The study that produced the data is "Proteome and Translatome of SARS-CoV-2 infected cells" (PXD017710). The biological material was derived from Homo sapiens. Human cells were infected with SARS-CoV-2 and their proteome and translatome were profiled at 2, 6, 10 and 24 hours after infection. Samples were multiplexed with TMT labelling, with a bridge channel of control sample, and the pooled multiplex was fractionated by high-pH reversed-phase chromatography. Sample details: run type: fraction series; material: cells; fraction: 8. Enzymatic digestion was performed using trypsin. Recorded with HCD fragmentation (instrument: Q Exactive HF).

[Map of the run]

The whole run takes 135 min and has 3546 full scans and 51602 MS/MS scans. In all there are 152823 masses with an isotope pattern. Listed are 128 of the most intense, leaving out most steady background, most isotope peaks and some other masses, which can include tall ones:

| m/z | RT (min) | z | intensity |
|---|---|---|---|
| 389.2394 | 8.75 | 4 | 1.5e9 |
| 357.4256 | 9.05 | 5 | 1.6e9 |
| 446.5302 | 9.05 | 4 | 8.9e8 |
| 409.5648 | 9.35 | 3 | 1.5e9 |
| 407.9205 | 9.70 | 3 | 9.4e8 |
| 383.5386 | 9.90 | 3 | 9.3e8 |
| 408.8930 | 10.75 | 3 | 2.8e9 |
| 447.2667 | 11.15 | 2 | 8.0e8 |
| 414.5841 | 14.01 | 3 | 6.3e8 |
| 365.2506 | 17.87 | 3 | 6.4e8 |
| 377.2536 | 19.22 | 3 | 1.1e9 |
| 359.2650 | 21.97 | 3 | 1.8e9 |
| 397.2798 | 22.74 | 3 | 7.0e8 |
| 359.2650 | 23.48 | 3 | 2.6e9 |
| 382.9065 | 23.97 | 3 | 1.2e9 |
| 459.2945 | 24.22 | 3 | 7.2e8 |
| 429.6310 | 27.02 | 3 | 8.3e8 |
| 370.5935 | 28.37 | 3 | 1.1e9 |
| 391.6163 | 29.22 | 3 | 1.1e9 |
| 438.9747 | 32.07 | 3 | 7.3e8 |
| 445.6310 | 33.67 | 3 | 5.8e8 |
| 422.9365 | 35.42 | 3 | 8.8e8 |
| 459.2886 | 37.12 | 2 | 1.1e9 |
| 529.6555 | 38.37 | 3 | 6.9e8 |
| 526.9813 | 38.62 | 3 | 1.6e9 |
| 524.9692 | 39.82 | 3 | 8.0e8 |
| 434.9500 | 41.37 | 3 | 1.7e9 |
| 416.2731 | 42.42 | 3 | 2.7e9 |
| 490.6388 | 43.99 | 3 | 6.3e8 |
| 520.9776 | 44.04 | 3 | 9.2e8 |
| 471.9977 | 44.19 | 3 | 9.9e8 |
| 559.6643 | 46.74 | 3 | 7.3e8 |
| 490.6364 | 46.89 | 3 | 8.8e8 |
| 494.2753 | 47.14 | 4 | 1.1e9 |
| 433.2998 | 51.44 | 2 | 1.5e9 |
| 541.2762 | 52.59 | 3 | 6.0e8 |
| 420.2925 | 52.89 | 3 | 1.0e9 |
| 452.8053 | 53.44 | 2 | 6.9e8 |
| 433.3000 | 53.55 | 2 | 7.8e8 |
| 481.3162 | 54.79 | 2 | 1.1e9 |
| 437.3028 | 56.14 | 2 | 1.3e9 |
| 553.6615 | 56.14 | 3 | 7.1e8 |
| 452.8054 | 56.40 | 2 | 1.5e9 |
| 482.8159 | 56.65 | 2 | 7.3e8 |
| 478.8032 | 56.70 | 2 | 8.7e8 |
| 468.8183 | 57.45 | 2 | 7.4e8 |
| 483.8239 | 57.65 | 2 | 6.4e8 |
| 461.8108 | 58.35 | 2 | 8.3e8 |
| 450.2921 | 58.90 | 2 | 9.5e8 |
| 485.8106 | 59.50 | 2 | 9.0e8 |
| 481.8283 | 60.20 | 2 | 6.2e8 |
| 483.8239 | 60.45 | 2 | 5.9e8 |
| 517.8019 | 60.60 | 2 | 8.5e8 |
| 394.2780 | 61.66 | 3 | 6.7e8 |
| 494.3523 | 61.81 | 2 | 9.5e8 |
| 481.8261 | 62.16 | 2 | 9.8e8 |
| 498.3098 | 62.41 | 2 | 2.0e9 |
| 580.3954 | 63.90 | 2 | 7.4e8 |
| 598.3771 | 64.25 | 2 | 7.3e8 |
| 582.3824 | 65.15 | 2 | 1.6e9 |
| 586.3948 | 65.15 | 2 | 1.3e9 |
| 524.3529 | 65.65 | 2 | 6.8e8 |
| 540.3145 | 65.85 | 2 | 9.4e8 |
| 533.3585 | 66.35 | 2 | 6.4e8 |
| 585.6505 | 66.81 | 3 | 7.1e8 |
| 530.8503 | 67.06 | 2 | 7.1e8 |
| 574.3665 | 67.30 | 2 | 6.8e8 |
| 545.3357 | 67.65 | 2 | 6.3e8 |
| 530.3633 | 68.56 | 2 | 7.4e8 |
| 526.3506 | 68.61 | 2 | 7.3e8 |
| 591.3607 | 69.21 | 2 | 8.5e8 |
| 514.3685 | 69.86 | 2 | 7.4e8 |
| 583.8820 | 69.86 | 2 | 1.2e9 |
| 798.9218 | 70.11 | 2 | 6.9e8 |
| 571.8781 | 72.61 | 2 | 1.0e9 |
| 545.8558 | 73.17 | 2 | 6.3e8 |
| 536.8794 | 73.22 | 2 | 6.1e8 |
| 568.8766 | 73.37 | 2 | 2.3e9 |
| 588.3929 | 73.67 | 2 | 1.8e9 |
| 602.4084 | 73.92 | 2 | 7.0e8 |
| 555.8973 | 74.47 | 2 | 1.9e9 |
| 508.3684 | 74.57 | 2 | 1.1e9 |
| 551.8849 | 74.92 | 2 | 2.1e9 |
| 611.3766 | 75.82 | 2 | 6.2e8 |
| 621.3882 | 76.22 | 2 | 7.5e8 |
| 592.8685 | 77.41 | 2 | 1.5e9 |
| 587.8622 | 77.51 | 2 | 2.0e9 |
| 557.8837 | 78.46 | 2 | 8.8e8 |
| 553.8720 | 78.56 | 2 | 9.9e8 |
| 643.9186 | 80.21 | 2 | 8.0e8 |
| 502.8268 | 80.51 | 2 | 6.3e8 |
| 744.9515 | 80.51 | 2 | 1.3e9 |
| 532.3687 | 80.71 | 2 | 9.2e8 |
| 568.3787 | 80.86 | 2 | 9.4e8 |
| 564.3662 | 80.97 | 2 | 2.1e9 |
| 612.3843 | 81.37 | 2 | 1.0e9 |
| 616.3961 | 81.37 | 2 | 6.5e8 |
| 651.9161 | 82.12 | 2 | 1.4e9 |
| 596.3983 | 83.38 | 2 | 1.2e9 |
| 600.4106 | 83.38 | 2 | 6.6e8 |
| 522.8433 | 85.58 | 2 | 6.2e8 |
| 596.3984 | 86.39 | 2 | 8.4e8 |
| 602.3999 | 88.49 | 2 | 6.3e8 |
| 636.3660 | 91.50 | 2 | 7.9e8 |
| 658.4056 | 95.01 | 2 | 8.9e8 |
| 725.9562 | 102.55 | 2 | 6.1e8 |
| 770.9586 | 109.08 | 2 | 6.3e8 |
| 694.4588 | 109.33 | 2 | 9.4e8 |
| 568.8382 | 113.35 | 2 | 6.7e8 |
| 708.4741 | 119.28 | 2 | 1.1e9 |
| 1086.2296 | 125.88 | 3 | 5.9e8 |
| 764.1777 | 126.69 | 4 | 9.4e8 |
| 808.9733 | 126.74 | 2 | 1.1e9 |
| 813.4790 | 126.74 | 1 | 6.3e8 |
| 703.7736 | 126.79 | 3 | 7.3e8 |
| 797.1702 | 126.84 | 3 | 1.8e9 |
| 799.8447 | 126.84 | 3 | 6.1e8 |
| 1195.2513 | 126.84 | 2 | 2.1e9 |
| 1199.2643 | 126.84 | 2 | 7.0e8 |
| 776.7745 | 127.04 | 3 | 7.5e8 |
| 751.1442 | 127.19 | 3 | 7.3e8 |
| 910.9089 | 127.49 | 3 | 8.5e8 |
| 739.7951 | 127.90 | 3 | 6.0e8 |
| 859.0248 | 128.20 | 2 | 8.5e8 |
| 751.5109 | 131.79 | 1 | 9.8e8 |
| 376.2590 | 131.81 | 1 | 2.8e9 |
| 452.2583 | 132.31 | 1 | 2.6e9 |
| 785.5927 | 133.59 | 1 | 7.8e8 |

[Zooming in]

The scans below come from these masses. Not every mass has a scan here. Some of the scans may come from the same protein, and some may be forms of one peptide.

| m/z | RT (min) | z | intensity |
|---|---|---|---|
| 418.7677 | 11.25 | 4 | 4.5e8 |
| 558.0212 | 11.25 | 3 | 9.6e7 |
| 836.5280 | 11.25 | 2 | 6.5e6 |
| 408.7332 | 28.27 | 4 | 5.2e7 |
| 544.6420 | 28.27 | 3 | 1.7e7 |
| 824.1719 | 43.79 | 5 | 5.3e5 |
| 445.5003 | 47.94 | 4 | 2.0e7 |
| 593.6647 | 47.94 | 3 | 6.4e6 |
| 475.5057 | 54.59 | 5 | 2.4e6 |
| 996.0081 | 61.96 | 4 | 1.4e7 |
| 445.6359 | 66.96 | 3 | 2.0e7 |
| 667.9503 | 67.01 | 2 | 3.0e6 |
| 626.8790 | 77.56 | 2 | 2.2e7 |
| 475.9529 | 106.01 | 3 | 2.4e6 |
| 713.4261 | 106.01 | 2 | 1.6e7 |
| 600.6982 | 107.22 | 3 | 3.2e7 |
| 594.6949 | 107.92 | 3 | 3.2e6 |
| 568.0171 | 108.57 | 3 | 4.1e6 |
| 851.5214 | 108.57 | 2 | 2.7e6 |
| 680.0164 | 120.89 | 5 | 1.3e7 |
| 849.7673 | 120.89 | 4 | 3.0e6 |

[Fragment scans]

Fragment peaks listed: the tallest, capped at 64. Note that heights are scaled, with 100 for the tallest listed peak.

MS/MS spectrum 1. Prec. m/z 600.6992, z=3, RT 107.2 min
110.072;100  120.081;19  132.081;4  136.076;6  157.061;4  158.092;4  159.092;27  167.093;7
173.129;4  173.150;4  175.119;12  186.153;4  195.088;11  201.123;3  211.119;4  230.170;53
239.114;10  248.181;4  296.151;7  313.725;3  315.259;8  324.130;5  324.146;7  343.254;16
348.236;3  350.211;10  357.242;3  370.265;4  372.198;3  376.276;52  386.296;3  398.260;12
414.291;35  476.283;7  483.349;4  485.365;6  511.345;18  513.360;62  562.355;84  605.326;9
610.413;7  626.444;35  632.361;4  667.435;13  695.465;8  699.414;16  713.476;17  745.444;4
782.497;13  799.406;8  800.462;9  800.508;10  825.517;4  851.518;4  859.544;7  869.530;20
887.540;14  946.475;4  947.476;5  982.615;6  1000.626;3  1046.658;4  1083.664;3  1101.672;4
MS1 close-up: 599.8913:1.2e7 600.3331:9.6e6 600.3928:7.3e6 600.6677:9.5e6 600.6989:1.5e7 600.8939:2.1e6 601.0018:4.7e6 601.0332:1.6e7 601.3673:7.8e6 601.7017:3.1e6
Marked peaks: 376.276 -> y1 +K(+229.16), 562.355 -> y2 +W, 699.414 -> y3 +H, 350.211 -> y3^2, 800.462 -> y4 +T, 343.254 -> b1 +(+229.16)-L, 414.291 -> b2 +A, 513.360 -> b3 +V, 626.444 -> b4 +L, 713.476 -> b5 +S, 800.508 -> b6 +S, 887.540 -> b7 +S, 1000.626 -> b8 +L, 1101.672 -> b9 +T, 695.465 -> b5-H2O, 782.497 -> b6-H2O, 869.530 -> b7-H2O, 982.615 -> b8-H2O, 1083.664 -> b9-H2O, 315.259 -> a1, 386.296 -> a2, 485.365 -> a3, 859.544 -> a7, 173.129 -> LS-CO internal, 201.123 -> LS internal, 211.119 -> TH-CO internal, 239.114 -> TH internal, 296.151 -> HW-CO internal, 324.146 -> HW internal, 110.072 -> Imm-H, 159.092 -> Imm-W, 230.170 -> tag ion
Candidate peptides:
1. (+229.16)-LAVLSSSLTHWK(+229.16)	99%
Source protein: Ragulator complex protein LAMTOR1 (LAMTOR1, Q6IAA8)

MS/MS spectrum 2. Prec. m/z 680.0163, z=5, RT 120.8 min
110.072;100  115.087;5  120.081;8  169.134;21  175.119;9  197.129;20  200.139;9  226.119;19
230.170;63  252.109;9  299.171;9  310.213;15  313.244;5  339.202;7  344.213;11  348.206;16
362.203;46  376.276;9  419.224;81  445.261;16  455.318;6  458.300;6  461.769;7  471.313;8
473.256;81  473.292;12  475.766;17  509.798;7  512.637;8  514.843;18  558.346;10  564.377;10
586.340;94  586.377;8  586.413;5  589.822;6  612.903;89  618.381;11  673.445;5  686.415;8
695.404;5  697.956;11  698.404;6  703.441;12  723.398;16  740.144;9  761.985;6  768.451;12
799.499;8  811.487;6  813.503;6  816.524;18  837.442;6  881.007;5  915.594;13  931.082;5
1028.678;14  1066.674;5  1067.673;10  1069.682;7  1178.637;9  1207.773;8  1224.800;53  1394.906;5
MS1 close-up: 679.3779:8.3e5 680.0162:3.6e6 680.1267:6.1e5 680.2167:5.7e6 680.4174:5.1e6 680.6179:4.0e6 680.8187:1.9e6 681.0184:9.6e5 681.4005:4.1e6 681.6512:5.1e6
Marked peaks: 175.119 -> y1 +R, 703.441 -> y4 +GNK(+229.16), 816.524 -> y5 +L, 915.594 -> y6 +V, 458.300 -> y6^2, 1028.678 -> y7 +L, 514.843 -> y7^2, 564.377 -> y8^2 +V, 1224.800 -> y9 +P, 612.903 -> y9^2, 1394.906 -> y11 +GI, 697.956 -> y11^2, 761.985 -> y12^2 +Q, 931.082 -> y15^2 +PQL, 740.144 -> y16^3 +K(+229.16), 344.213 -> b1 +(+229.16)-N, 473.256 -> b2 +E, 586.340 -> b3 +L, 723.398 -> b4 +H, 362.203 -> b4^2, 837.442 -> b5 +N, 419.224 -> b5^2, 475.766 -> b6^2 +L, 1178.637 -> b8 +LD, 589.822 -> b8^2, 768.451 -> b9^2 +K(+229.16), 512.637 -> b9^3, 881.007 -> b11^2 +PQ, 686.415 -> y4-NH3, 799.499 -> y5-NH3, 1207.773 -> y9-NH3, 445.261 -> a2, 558.346 -> a3, 695.404 -> a4, 169.134 -> PV-CO internal, 197.129 -> PV internal, 226.119 -> PQ internal, 252.109 -> HN internal, 299.171 -> LQG internal, 310.213 -> IPV internal, 339.202 -> PQL internal, 455.318 -> K(+229.16)P internal, 473.292 -> DK(+229.16) internal, 586.377 -> LDK(+229.16) internal, 698.404 -> DK(+229.16)PQ internal, 110.072 -> Imm-H, 230.170 -> tag ion
Candidate peptides:
1. (+229.16)-NELHNLLDK(+229.16)PQLQGIPVLVLGNK(+229.16)R	99%
Source protein: ADP-ribosylation factor-like protein 8A (ARL8A, Q96BM9) (or a close relative)

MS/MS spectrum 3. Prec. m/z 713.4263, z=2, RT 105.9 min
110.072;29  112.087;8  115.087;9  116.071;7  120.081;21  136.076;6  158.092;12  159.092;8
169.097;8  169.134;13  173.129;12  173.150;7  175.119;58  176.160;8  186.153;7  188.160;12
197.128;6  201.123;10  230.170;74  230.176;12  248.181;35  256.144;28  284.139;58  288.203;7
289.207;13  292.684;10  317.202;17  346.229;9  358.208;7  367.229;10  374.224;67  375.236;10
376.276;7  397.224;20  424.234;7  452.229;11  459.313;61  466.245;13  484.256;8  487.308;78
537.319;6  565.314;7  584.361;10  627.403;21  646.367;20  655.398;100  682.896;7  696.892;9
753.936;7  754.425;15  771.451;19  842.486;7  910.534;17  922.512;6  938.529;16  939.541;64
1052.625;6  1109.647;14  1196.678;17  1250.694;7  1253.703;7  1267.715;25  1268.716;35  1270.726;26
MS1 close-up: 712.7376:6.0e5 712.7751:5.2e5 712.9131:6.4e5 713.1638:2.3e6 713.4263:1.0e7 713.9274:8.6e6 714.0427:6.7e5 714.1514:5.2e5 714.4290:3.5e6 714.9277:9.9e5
Marked peaks: 175.119 -> y1 +R, 288.203 -> y2 +L, 375.236 -> y3 +S, 771.451 -> y6 +PWI, 842.486 -> y7 +A, 939.541 -> y8 +P, 1052.625 -> y9 +L, 1109.647 -> y10 +G, 317.202 -> b1 +(+229.16)-S, 374.224 -> b2 +G, 487.308 -> b3 +L, 584.361 -> b4 +P, 655.398 -> b5 +A, 938.529 -> b7 +PW, 158.092 -> y1-NH3, 358.208 -> y3-NH3, 754.425 -> y6-NH3, 922.512 -> y8-NH3, 289.207 -> a1, 346.229 -> a2, 459.313 -> a3, 627.403 -> a5, 910.534 -> a7, 169.097 -> PA internal, 173.129 -> IS-CO internal, 201.123 -> IS internal, 256.144 -> PW-CO internal, 284.139 -> PW internal, 397.224 -> PWI internal, 452.229 -> PAPW internal, 484.256 -> PWIS internal, 565.314 -> PAPWI internal, 112.087 -> Imm-R-NH3, 159.092 -> Imm-W, 230.170 -> tag ion
Candidate peptides:
1. (+229.16)-SGLPAPWISLR	99%
Source protein: IgG receptor FcRn large subunit p51 (FCGRT, P55899)

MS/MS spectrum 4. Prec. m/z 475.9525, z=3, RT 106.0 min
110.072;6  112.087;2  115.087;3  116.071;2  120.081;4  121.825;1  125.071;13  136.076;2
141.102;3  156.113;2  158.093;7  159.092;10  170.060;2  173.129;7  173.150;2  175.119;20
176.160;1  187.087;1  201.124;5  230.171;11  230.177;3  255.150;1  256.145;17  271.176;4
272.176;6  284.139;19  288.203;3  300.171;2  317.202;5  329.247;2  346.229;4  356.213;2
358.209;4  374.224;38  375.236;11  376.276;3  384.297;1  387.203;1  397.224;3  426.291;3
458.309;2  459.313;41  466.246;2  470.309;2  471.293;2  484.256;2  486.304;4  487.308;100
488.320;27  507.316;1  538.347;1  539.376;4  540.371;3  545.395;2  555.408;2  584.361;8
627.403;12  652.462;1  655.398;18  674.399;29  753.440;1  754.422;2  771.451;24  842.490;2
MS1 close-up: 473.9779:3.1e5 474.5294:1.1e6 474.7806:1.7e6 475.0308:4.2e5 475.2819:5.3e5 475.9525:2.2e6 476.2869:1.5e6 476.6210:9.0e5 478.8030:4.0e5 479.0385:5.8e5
The same neutral mass as scan 3, at another charge and at about the same time. The peaks in common include scan 3's b3, b4, b5, y1, y2, y3, y6 and y7.
Marked peaks: 175.119 -> y1 +R, 288.203 -> y2 +L, 375.236 -> y3 +S, 488.320 -> y4 +I, 674.399 -> y5 +W, 771.451 -> y6 +P, 842.490 -> y7 +A, 317.202 -> b1 +(+229.16)-S, 374.224 -> b2 +G, 487.308 -> b3 +L, 584.361 -> b4 +P, 655.398 -> b5 +A, 158.093 -> y1-NH3, 271.176 -> y2-NH3, 358.209 -> y3-NH3, 470.309 -> y4-H2O, 471.293 -> y4-NH3, 753.440 -> y6-H2O, 754.422 -> y6-NH3, 356.213 -> b2-H2O, 346.229 -> a2, 459.313 -> a3, 627.403 -> a5, 173.129 -> IS-CO internal, 201.124 -> IS internal, 256.145 -> PW-CO internal, 272.176 -> WI-CO internal, 284.139 -> PW internal, 300.171 -> WI internal, 387.203 -> WIS internal, 397.224 -> PWI internal, 484.256 -> PWIS internal, 112.087 -> Imm-R-NH3, 159.092 -> Imm-W, 230.171 -> tag ion
Candidate peptides:
1. (+229.16)-SGLPAPWISLR	99%
Source protein: IgG receptor FcRn large subunit p51 (FCGRT, P55899)

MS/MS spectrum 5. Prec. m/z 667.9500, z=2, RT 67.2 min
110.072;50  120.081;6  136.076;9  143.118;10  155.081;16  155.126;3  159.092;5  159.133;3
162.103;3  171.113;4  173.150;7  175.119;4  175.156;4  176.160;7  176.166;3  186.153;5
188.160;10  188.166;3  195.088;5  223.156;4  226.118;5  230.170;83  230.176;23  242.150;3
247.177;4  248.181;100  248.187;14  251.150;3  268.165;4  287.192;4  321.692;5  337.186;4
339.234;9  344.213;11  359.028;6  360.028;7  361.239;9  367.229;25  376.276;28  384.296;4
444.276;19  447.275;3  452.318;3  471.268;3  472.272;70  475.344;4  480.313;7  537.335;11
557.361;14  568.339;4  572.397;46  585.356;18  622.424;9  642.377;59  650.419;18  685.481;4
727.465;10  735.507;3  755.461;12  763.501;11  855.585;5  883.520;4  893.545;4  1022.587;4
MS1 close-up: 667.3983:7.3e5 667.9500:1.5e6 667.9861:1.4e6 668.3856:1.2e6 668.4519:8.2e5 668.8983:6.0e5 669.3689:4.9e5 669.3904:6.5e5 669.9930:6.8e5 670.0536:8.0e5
Marked peaks: 376.276 -> y1 +K(+229.16), 475.344 -> y2 +V, 572.397 -> y3 +P, 685.481 -> y4 +I, 855.585 -> y6 +GL, 367.229 -> b1 +(+229.16)-H, 480.313 -> b2 +I, 537.335 -> b3 +G, 650.419 -> b4 +L, 763.501 -> b5 +I, 339.234 -> a1, 452.318 -> a2, 622.424 -> a4, 735.507 -> a5, 110.072 -> Imm-H, 230.170 -> tag ion
Candidate peptides:
1. (+229.16)-HIGLIPVK(+229.16)	99%
Source protein: Harmonin (USH1C, Q9Y6N9)

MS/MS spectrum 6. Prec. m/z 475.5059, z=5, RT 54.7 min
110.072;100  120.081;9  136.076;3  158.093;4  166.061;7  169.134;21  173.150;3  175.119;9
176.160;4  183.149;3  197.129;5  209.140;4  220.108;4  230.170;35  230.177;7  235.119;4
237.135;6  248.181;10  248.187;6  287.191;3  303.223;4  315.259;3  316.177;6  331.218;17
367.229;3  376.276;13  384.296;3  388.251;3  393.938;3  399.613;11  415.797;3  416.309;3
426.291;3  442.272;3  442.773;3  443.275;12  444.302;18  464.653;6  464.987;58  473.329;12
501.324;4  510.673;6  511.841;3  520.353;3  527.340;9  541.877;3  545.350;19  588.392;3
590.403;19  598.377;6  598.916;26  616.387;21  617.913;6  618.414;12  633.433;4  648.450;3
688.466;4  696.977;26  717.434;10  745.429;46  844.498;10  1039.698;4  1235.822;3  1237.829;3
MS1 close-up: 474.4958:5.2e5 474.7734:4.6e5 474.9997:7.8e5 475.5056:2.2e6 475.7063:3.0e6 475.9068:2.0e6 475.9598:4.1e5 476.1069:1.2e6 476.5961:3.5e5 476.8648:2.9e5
Marked peaks: 376.276 -> y1 +K(+229.16), 473.329 -> y2 +P, 415.797 -> y3^2 +K(+229.16), 598.916 -> y6^2 +PLR, 399.613 -> y6^3, 648.450 -> y7^2 +V, 696.977 -> y8^2 +P, 464.987 -> y8^3, 510.673 -> y9^3 +H, 331.218 -> b1 +(+229.16)-T, 444.302 -> b2 +I, 545.350 -> b3 +T, 616.387 -> b4 +A, 745.429 -> b5 +E, 844.498 -> b6 +V, 541.877 -> y5-NH3^2, 590.403 -> y6-NH3^2, 688.466 -> y8-NH3^2, 426.291 -> b2-H2O, 527.340 -> b3-H2O, 598.377 -> b4-H2O, 303.223 -> a1, 416.309 -> a2, 588.392 -> a4, 717.434 -> a5, 169.134 -> PV-CO internal, 197.129 -> PV internal, 209.140 -> VH-CO internal, 235.119 -> HP internal, 237.135 -> VH internal, 110.072 -> Imm-H, 230.170 -> tag ion
Candidate peptides:
1. (+229.16)-TITAEVHPVPLRK(+229.16)PK(+229.16)	99%
Source protein: Harmonin (USH1C, Q9Y6N9)

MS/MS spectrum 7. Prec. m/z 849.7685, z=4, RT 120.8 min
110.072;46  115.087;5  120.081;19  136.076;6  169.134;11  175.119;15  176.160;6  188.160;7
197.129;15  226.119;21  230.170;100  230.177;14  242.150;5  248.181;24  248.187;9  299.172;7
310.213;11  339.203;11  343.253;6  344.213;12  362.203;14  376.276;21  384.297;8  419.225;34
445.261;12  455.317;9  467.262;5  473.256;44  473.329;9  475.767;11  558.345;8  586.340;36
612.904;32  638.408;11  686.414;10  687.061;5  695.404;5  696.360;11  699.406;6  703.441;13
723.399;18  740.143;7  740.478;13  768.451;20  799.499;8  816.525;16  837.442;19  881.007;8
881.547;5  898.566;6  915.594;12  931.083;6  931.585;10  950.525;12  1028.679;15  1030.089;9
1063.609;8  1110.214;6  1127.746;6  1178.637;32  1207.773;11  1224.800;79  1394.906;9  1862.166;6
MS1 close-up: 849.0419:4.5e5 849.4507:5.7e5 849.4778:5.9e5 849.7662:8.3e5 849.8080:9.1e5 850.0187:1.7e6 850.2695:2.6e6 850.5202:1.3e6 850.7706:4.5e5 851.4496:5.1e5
Same neutral mass as scan 2, at another charge and at about the same time. Shared peaks include scan 2's y5, y6, y7, y9, y9^2, y11, y15^2 and y16^3.
Marked peaks: 175.119 -> y1 +R, 703.441 -> y4 +GNK(+229.16), 816.525 -> y5 +L, 915.594 -> y6 +V, 1028.679 -> y7 +L, 1127.746 -> y8 +V, 1224.800 -> y9 +P, 612.904 -> y9^2, 1394.906 -> y11 +GI, 931.083 -> y15^2, 740.143 -> y16^3 +K(+229.16), 344.213 -> b1 +(+229.16)-N, 473.256 -> b2 +E, 586.340 -> b3 +L, 723.399 -> b4 +H, 362.203 -> b4^2, 837.442 -> b5 +N, 419.225 -> b5^2, 950.525 -> b6 +L, 475.767 -> b6^2, 1063.609 -> b7 +L, 1178.637 -> b8 +D, 768.451 -> b9^2 +K(+229.16), 881.007 -> b11^2 +PQ, 1030.089 -> b14^2 +LQG, 687.061 -> b14^3, 686.414 -> y4-NH3, 799.499 -> y5-NH3, 898.566 -> y6-NH3, 1207.773 -> y9-NH3, 445.261 -> a2, 558.345 -> a3, 695.404 -> a4, 169.134 -> PV-CO internal, 197.129 -> PV internal, 226.119 -> PQ internal, 242.150 -> QL internal, 299.172 -> LQG internal, 310.213 -> IPV internal, 339.203 -> PQL internal, 455.317 -> K(+229.16)P internal, 467.262 -> PQLQ internal, 110.072 -> Imm-H, 230.170 -> tag ion, 740.478 -> y16^3 iso1, 931.585 -> y15^2 iso1
Candidate peptides:
1. (+229.16)-NELHNLLDK(+229.16)PQLQGIPVLVLGNK(+229.16)R	99%
Source protein: ADP-ribosylation factor-like protein 8A (ARL8A, Q96BM9) (or a close relative)

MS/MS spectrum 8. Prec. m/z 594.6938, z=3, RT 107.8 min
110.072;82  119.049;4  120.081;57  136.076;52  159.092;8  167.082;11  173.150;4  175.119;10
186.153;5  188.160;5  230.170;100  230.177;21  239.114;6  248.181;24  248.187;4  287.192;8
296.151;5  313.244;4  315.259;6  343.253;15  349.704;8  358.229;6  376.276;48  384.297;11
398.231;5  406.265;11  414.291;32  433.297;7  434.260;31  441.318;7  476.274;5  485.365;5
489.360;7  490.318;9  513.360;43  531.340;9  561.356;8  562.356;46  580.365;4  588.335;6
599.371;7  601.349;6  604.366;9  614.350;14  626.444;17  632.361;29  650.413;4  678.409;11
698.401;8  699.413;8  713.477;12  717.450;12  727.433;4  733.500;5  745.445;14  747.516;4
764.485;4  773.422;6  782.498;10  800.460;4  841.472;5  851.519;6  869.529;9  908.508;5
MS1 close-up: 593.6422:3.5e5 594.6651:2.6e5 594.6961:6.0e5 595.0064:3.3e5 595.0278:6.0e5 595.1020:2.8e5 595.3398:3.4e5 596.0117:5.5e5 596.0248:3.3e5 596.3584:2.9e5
Against scan 1, the neutral mass is about 18.02 Da lighter. Shared peaks include that scan's b2, b3, b4, b5, y1, y2, y3 and y4. Shifted by that mass: scan 1's b6 to 782.498, b7 to 869.529.
Marked peaks: 376.276 -> y1 +K(+229.16), 562.356 -> y2 +W, 699.413 -> y3 +H, 800.460 -> y4 +T, 343.253 -> b1 +(+229.16)-L, 414.291 -> b2 +A, 513.360 -> b3 +V, 626.444 -> b4 +L, 713.477 -> b5 +S, 782.498 -> b6 +S(-18.01), 869.529 -> b7 +S, 764.485 -> b6-H2O, 851.519 -> b7-H2O, 315.259 -> a1, 485.365 -> a3, 110.072 -> Imm-H, 159.092 -> Imm-W, 230.170 -> tag ion
Candidate peptides:
1. (+229.16)-LAVLSS(-18.01)SLTHWK(+229.16)	60%
2. (+229.16)-LAVLSSS(-18.01)LTHWK(+229.16)	25%
Source protein: Ragulator complex protein LAMTOR1 (LAMTOR1, Q6IAA8)

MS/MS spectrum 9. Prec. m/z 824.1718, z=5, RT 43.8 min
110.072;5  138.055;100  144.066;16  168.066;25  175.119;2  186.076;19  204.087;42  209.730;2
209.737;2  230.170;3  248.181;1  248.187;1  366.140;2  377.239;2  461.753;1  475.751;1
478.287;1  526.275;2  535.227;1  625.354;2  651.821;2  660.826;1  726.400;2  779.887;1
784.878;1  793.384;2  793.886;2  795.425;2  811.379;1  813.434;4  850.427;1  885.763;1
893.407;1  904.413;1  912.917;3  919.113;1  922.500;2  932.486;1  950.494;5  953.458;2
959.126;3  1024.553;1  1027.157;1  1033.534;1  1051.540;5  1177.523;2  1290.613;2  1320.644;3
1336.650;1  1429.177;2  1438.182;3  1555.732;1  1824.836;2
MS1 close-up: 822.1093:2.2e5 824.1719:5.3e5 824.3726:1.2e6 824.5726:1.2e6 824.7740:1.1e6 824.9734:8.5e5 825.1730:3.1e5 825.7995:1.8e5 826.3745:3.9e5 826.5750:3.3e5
Marked peaks: 175.119 -> y1 +R, 811.379 -> y14^2, 377.239 -> b1 +(+229.16)-F, 478.287 -> b2 +T, 625.354 -> b3 +F, 726.400 -> b4 +T, 813.434 -> b5 +S, 950.494 -> b6 +H, 475.751 -> b6^2, 1051.540 -> b7 +T, 526.275 -> b7^2, 1320.644 -> b10 +PGD, 660.826 -> b10^2, 793.384 -> b12^2 +HQ, 795.425 -> b5-H2O, 932.486 -> b6-H2O, 1033.534 -> b7-H2O, 651.821 -> b10-H2O^2, 784.878 -> b12-NH3^2, 922.500 -> a6, 138.055 -> HexNAc fragment, 144.066 -> HexNAc fragment, 168.066 -> HexNAc-2H2O, 186.076 -> HexNAc-H2O, 204.087 -> HexNAc, 366.140 -> HexHexNAc, 959.126 -> Y1^3, 1336.650 -> Y0^2, 1438.182 -> Y1^2, 535.227 -> PGDHQ internal, 110.072 -> Imm-H, 230.170 -> tag ion, 793.886 -> b12^2 iso1
Candidate peptides:
1. (+229.16)-FTFTSHTPGDHQIC(+57.02)LHSNSTR plus an N-glycan near 1445 Da; its composition is open	90%
Source protein: Transmembrane emp24 domain-containing protein 4 (TMED4, Q7Z7H5)

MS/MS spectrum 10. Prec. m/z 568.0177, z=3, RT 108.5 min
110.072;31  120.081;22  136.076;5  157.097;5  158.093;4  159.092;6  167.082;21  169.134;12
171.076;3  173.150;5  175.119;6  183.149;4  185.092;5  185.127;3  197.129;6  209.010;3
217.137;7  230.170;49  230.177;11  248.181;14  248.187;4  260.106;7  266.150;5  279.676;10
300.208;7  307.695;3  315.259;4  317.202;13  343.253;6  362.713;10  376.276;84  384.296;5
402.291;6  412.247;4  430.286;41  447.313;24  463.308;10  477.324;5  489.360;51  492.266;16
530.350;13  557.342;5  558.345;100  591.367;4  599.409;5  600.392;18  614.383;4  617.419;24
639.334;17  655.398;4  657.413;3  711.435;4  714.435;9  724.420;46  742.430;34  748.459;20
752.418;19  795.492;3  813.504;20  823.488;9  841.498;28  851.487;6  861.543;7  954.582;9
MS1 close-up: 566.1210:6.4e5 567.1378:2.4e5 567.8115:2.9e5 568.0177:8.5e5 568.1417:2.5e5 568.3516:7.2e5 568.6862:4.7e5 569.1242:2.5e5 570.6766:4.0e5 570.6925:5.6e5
Marked peaks: 376.276 -> y1 +K(+229.16), 489.360 -> y2 +L, 617.419 -> y3 +Q, 748.459 -> y4 +M, 861.543 -> y5 +L, 317.202 -> b1 +(+229.16)-S, 430.286 -> b2 +L, 558.345 -> b3 +Q, 655.398 -> b4 +P, 742.430 -> b5 +S, 841.498 -> b6 +V, 954.582 -> b7 +L, 599.409 -> y3-H2O, 600.392 -> y3-NH3, 724.420 -> b5-H2O, 823.488 -> b6-H2O, 402.291 -> a2, 530.350 -> a3, 714.435 -> a5, 813.504 -> a6, 157.097 -> PS-CO internal, 167.082 -> PS-H2O internal, 185.092 -> PS internal, 260.106 -> MQ internal, 230.170 -> tag ion
Candidate peptides:
1. (+229.16)-SLQPSVLMQLK(+229.16)	99%
Source protein: COMM domain-containing protein 5 (COMMD5, Q9GZQ3)

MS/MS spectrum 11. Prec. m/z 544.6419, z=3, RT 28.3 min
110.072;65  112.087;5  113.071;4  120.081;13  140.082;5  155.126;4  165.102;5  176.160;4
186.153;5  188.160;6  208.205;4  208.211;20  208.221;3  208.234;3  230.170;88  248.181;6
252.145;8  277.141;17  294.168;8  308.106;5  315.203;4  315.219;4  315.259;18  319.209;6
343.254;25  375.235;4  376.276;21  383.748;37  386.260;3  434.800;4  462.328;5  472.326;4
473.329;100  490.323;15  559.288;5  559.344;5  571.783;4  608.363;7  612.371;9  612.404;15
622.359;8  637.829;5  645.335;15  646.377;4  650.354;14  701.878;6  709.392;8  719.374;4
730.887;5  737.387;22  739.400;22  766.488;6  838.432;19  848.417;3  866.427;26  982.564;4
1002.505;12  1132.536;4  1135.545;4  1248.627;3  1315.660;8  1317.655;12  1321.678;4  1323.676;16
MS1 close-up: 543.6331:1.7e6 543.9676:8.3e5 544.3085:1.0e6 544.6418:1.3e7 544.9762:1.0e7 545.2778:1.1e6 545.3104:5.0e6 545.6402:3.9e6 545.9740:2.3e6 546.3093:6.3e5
Marked peaks: 376.276 -> y1 +K(+229.16), 473.329 -> y2 +P, 315.219 -> y3^2 +R, 766.488 -> y4 +H, 383.748 -> y4^2, 982.564 -> y6 +SE, 645.335 -> y8^2 +FC(+57.02), 343.254 -> b1 +(+229.16)-L, 490.323 -> b2 +F, 650.354 -> b3 +C(+57.02), 737.387 -> b4 +S, 866.427 -> b5 +E, 612.404 -> y3-NH3, 375.235 -> y4-NH3^2, 719.374 -> b4-H2O, 848.417 -> b5-H2O, 571.783 -> b7-NH3^2, 315.259 -> a1, 462.328 -> a2, 622.359 -> a3, 709.392 -> a4, 838.432 -> a5, 294.168 -> HR internal, 308.106 -> FC(+57.02) internal, 110.072 -> Imm-H, 112.087 -> Imm-R-NH3, 120.081 -> Imm-F, 230.170 -> tag ion
Candidate peptides:
1. (+229.16)-LFC(+57.02)SEHRPK(+229.16)	99%
Source protein: High mobility group protein B2 (HMGB2, P26583)

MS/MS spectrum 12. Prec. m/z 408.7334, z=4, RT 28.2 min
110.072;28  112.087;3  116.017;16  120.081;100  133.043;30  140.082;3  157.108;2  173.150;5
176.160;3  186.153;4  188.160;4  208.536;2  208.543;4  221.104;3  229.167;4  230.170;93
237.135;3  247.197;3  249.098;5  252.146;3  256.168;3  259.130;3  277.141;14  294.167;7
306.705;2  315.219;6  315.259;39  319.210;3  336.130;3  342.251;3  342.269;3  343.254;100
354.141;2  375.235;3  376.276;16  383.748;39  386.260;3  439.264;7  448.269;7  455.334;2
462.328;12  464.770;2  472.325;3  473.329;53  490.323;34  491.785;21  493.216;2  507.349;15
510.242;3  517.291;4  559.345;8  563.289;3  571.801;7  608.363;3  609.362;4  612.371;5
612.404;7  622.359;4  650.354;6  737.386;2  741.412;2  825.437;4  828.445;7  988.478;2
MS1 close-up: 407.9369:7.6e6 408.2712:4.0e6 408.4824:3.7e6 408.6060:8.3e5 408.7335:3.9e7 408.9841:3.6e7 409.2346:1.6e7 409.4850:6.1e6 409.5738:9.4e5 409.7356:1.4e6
Same neutral mass as scan 11, at another charge and at about the same time. The peaks in common include that scan's b1, b2, b3, b4, y1, y2, y3^2 and y4^2.
Marked peaks: 376.276 -> y1 +K(+229.16), 473.329 -> y2 +P, 315.219 -> y3^2 +R, 383.748 -> y4^2 +H, 256.168 -> y4^3, 448.269 -> y5^2 +E, 491.785 -> y6^2 +S, 571.801 -> y7^2 +C(+57.02), 343.254 -> b1 +(+229.16)-L, 490.323 -> b2 +F, 650.354 -> b3 +C(+57.02), 737.386 -> b4 +S, 612.404 -> y3-NH3, 306.705 -> y3-NH3^2, 375.235 -> y4-NH3^2, 439.264 -> y5-H2O^2, 563.289 -> y7-NH3^2, 315.259 -> a1, 462.328 -> a2, 622.359 -> a3, 294.167 -> HR internal, 336.130 -> SEH-H2O internal, 354.141 -> SEH internal, 510.242 -> SEHR internal, 110.072 -> Imm-H, 112.087 -> Imm-R-NH3, 120.081 -> Imm-F, 133.043 -> Imm-C(cam), 230.170 -> tag ion
Candidate peptides:
1. (+229.16)-LFC(+57.02)SEHRPK(+229.16)	99%
Source protein: High mobility group protein B2 (HMGB2, P26583)

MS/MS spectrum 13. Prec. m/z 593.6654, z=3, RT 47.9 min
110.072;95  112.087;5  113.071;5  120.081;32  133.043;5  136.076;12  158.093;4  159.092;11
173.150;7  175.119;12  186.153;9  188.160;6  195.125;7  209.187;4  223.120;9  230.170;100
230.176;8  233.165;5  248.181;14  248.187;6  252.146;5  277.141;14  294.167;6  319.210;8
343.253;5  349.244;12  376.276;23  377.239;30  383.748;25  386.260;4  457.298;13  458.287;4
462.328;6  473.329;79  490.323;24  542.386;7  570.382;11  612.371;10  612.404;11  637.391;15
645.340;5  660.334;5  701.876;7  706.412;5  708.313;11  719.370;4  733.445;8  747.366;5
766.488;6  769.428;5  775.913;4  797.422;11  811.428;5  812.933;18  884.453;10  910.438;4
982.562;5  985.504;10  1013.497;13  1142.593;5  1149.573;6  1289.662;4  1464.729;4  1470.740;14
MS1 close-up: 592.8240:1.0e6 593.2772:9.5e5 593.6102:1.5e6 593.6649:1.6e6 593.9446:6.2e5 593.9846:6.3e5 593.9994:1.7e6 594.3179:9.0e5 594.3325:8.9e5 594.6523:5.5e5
Against scan 12, the neutral mass is about 147.07 Da heavier. The peaks in common include scan 12's y1, y2 and y4^2. Moved by the same mass, divided by the ion's charge: that scan's b1 to 490.323 (b2 here), b2 to 637.391 (b3 here), b3 to 797.422 (b4 here), b4 to 884.453 (b5 here), y7^2 to 645.340 (y8^2 here).
Marked peaks: 376.276 -> y1 +K(+229.16), 473.329 -> y2 +P, 766.488 -> y4 +HR, 383.748 -> y4^2, 982.562 -> y6 +SE, 1142.593 -> y7 +C(+57.02), 1289.662 -> y8 +F, 645.340 -> y8^2, 701.876 -> y9^2 +L, 377.239 -> b1 +(+229.16)-F, 490.323 -> b2 +L, 637.391 -> b3 +F, 797.422 -> b4 +C(+57.02), 884.453 -> b5 +S, 1013.497 -> b6 +E, 612.404 -> y3-NH3, 349.244 -> a1, 462.328 -> a2, 769.428 -> a4, 985.504 -> a6, 294.167 -> HR internal, 110.072 -> Imm-H, 112.087 -> Imm-R-NH3, 120.081 -> Imm-F, 133.043 -> Imm-C(cam), 230.170 -> tag ion
Candidate peptides:
1. (+229.16)-FLFC(+57.02)SEHRPK(+229.16)	99%
Source protein: High mobility group protein B2 (HMGB2, P26583)

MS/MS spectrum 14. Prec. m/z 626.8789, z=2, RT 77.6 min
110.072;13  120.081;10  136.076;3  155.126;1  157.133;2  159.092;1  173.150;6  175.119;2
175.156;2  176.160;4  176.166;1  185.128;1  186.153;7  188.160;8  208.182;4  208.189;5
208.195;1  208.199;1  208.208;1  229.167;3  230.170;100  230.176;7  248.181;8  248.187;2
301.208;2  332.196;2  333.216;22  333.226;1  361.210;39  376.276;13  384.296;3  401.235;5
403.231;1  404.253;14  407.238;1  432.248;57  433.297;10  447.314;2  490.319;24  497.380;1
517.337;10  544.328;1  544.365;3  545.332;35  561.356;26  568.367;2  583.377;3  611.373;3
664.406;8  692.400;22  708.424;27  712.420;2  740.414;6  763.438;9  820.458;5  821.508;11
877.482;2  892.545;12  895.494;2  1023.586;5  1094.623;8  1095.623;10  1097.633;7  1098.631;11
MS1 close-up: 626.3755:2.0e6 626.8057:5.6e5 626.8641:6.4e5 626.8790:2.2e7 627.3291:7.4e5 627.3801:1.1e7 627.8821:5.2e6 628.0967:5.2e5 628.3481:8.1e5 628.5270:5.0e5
Marked peaks: 376.276 -> y1 +K(+229.16), 433.297 -> y2 +G, 490.319 -> y3 +G, 561.356 -> y4 +A, 708.424 -> y5 +F, 821.508 -> y6 +L, 892.545 -> y7 +A, 361.210 -> b1 +(+229.16)-M, 432.248 -> b2 +A, 545.332 -> b3 +L, 692.400 -> b4 +F, 763.438 -> b5 +A, 820.458 -> b6 +G, 877.482 -> b7 +G, 544.328 -> y4-NH3, 333.216 -> a1, 404.253 -> a2, 517.337 -> a3, 664.406 -> a4, 157.133 -> AL-CO internal, 185.128 -> AL internal, 332.196 -> ALF internal, 403.231 -> ALFA internal, 120.081 -> Imm-F, 230.170 -> tag ion
Candidate peptides:
1. (+229.16)-MALFAGGK(+229.16)	99%
Source protein: Transmembrane emp24 domain-containing protein 4 (TMED4, Q7Z7H5)

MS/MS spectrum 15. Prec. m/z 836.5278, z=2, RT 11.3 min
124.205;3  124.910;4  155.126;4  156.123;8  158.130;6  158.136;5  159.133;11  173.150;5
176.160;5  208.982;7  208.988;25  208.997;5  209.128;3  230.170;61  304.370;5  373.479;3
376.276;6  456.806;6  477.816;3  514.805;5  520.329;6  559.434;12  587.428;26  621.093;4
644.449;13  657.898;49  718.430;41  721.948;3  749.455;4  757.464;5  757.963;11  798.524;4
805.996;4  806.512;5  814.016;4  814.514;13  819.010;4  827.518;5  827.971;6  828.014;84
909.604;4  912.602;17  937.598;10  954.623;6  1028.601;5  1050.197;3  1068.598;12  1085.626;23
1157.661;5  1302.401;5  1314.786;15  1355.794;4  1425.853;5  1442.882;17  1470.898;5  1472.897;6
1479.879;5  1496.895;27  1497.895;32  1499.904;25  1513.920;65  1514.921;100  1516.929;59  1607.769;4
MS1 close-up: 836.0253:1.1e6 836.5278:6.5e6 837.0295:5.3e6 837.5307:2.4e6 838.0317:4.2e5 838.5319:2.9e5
Marked peaks: 376.276 -> y1 +K(+229.16), 520.329 -> y3 +GS, 718.430 -> y5 +PT, 1028.601 -> y8 +PGR, 514.805 -> y8^2, 1085.626 -> y9 +G, 587.428 -> b1 +(+229.16)-K(+229.16), 644.449 -> b2 +G, 798.524 -> b4 +PG, 954.623 -> b5 +R, 477.816 -> b5^2, 1068.598 -> y9-NH3, 937.598 -> b5-NH3, 559.434 -> a1, 827.518 -> prec-H2O^2, 828.014 -> prec-NH3^2, 230.170 -> tag ion
Candidate peptides:
1. (+229.16)-K(+229.16)GPGRPTGSK(+229.16)	98%
Source protein: High mobility group protein B2 (HMGB2, P26583)

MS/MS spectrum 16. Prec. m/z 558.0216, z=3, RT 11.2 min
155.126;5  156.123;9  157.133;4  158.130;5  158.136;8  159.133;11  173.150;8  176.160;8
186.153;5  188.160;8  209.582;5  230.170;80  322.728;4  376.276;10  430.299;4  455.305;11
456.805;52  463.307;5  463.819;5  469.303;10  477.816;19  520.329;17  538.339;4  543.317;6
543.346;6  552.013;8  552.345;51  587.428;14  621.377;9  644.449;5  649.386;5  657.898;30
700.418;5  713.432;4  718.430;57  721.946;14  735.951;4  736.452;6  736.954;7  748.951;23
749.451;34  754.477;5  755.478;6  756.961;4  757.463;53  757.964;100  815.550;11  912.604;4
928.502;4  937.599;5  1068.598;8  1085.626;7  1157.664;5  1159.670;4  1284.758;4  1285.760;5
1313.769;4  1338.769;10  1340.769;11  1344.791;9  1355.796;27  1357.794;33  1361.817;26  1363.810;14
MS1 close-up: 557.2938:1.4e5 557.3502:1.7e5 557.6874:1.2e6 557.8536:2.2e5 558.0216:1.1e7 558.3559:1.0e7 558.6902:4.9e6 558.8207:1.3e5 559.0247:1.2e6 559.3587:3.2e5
Same neutral mass as scan 15, at another charge and at about the same time. Recurring here: that scan's b1, b2, b5^2, y1, y3, y5 and y9.
Marked peaks: 376.276 -> y1 +K(+229.16), 463.307 -> y2 +S, 520.329 -> y3 +G, 621.377 -> y4 +T, 718.430 -> y5 +P, 1085.626 -> y9, 543.317 -> y9^2, 587.428 -> b1 +(+229.16)-K(+229.16), 644.449 -> b2 +G, 322.728 -> b2^2, 477.816 -> b5^2 +PGR, 700.418 -> y5-H2O, 1068.598 -> y9-NH3, 937.599 -> b5-NH3, 469.303 -> b5-NH3^2, 552.013 -> prec-H2O^3, 552.345 -> prec-NH3^3, 230.170 -> tag ion
Candidate peptides:
1. (+229.16)-K(+229.16)GPGRPTGSK(+229.16)	99%
Source protein: High mobility group protein B2 (HMGB2, P26583)

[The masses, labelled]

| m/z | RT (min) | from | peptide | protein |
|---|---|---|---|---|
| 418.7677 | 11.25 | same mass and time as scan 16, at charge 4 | (+229.16)-K(+229.16)GPGRPTGSK(+229.16) | HMGB2 |
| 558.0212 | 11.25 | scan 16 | (+229.16)-K(+229.16)GPGRPTGSK(+229.16) | HMGB2 |
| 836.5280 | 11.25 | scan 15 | (+229.16)-K(+229.16)GPGRPTGSK(+229.16) | HMGB2 |
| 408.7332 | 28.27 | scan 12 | (+229.16)-LFC(+57.02)SEHRPK(+229.16) | HMGB2 |
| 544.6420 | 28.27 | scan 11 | (+229.16)-LFC(+57.02)SEHRPK(+229.16) | HMGB2 |
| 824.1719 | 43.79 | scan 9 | (+229.16)-FTFTSHTPGDHQIC(+57.02)LHSNSTR carrying about 1445 Da of N-glycan of unsettled composition | TMED4 |
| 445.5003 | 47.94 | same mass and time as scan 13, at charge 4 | (+229.16)-FLFC(+57.02)SEHRPK(+229.16) | HMGB2 |
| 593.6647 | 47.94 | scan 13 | (+229.16)-FLFC(+57.02)SEHRPK(+229.16) | HMGB2 |
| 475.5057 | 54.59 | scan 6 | (+229.16)-TITAEVHPVPLRK(+229.16)PK(+229.16) | USH1C |
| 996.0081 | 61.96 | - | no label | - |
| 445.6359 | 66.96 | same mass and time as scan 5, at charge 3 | (+229.16)-HIGLIPVK(+229.16) | USH1C |
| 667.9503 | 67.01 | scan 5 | (+229.16)-HIGLIPVK(+229.16) | USH1C |
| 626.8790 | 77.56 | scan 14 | (+229.16)-MALFAGGK(+229.16) | TMED4 |
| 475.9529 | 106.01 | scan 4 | (+229.16)-SGLPAPWISLR | FCGRT |
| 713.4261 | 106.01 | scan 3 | (+229.16)-SGLPAPWISLR | FCGRT |
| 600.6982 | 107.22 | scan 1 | (+229.16)-LAVLSSSLTHWK(+229.16) | LAMTOR1 |
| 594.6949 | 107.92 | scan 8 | (+229.16)-LAVLSS(-18.01)SLTHWK(+229.16) (site uncertain) | LAMTOR1 |
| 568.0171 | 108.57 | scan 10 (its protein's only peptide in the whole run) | (+229.16)-SLQPSVLMQLK(+229.16) | COMMD5 (rests on one peptide) |
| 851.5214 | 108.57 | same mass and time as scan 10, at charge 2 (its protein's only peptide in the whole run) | (+229.16)-SLQPSVLMQLK(+229.16) | COMMD5 (rests on one peptide) |
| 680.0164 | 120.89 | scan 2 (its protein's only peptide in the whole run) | (+229.16)-NELHNLLDK(+229.16)PQLQGIPVLVLGNK(+229.16)R | ARL8A (or a close relative) (rests on one peptide) |
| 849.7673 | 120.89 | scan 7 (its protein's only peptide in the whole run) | (+229.16)-NELHNLLDK(+229.16)PQLQGIPVLVLGNK(+229.16)R | ARL8A (or a close relative) (rests on one peptide) |

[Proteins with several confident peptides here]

- Scans 5 and 6: 2 peptides of Harmonin (USH1C, Q9Y6N9). These scans cover residues 166-173 and 389-403 of its 552 residues.
- Scans 9 and 14: 2 peptides of Transmembrane emp24 domain-containing protein 4 (TMED4, Q7Z7H5). These scans cover residues 100-128 of its 227 residues.
- Scans 11, 12, 13, 15 and 16: 3 peptides of High mobility group protein B2 (HMGB2, P26583). These scans cover residues 103-112 and 173-182 of its 209 residues.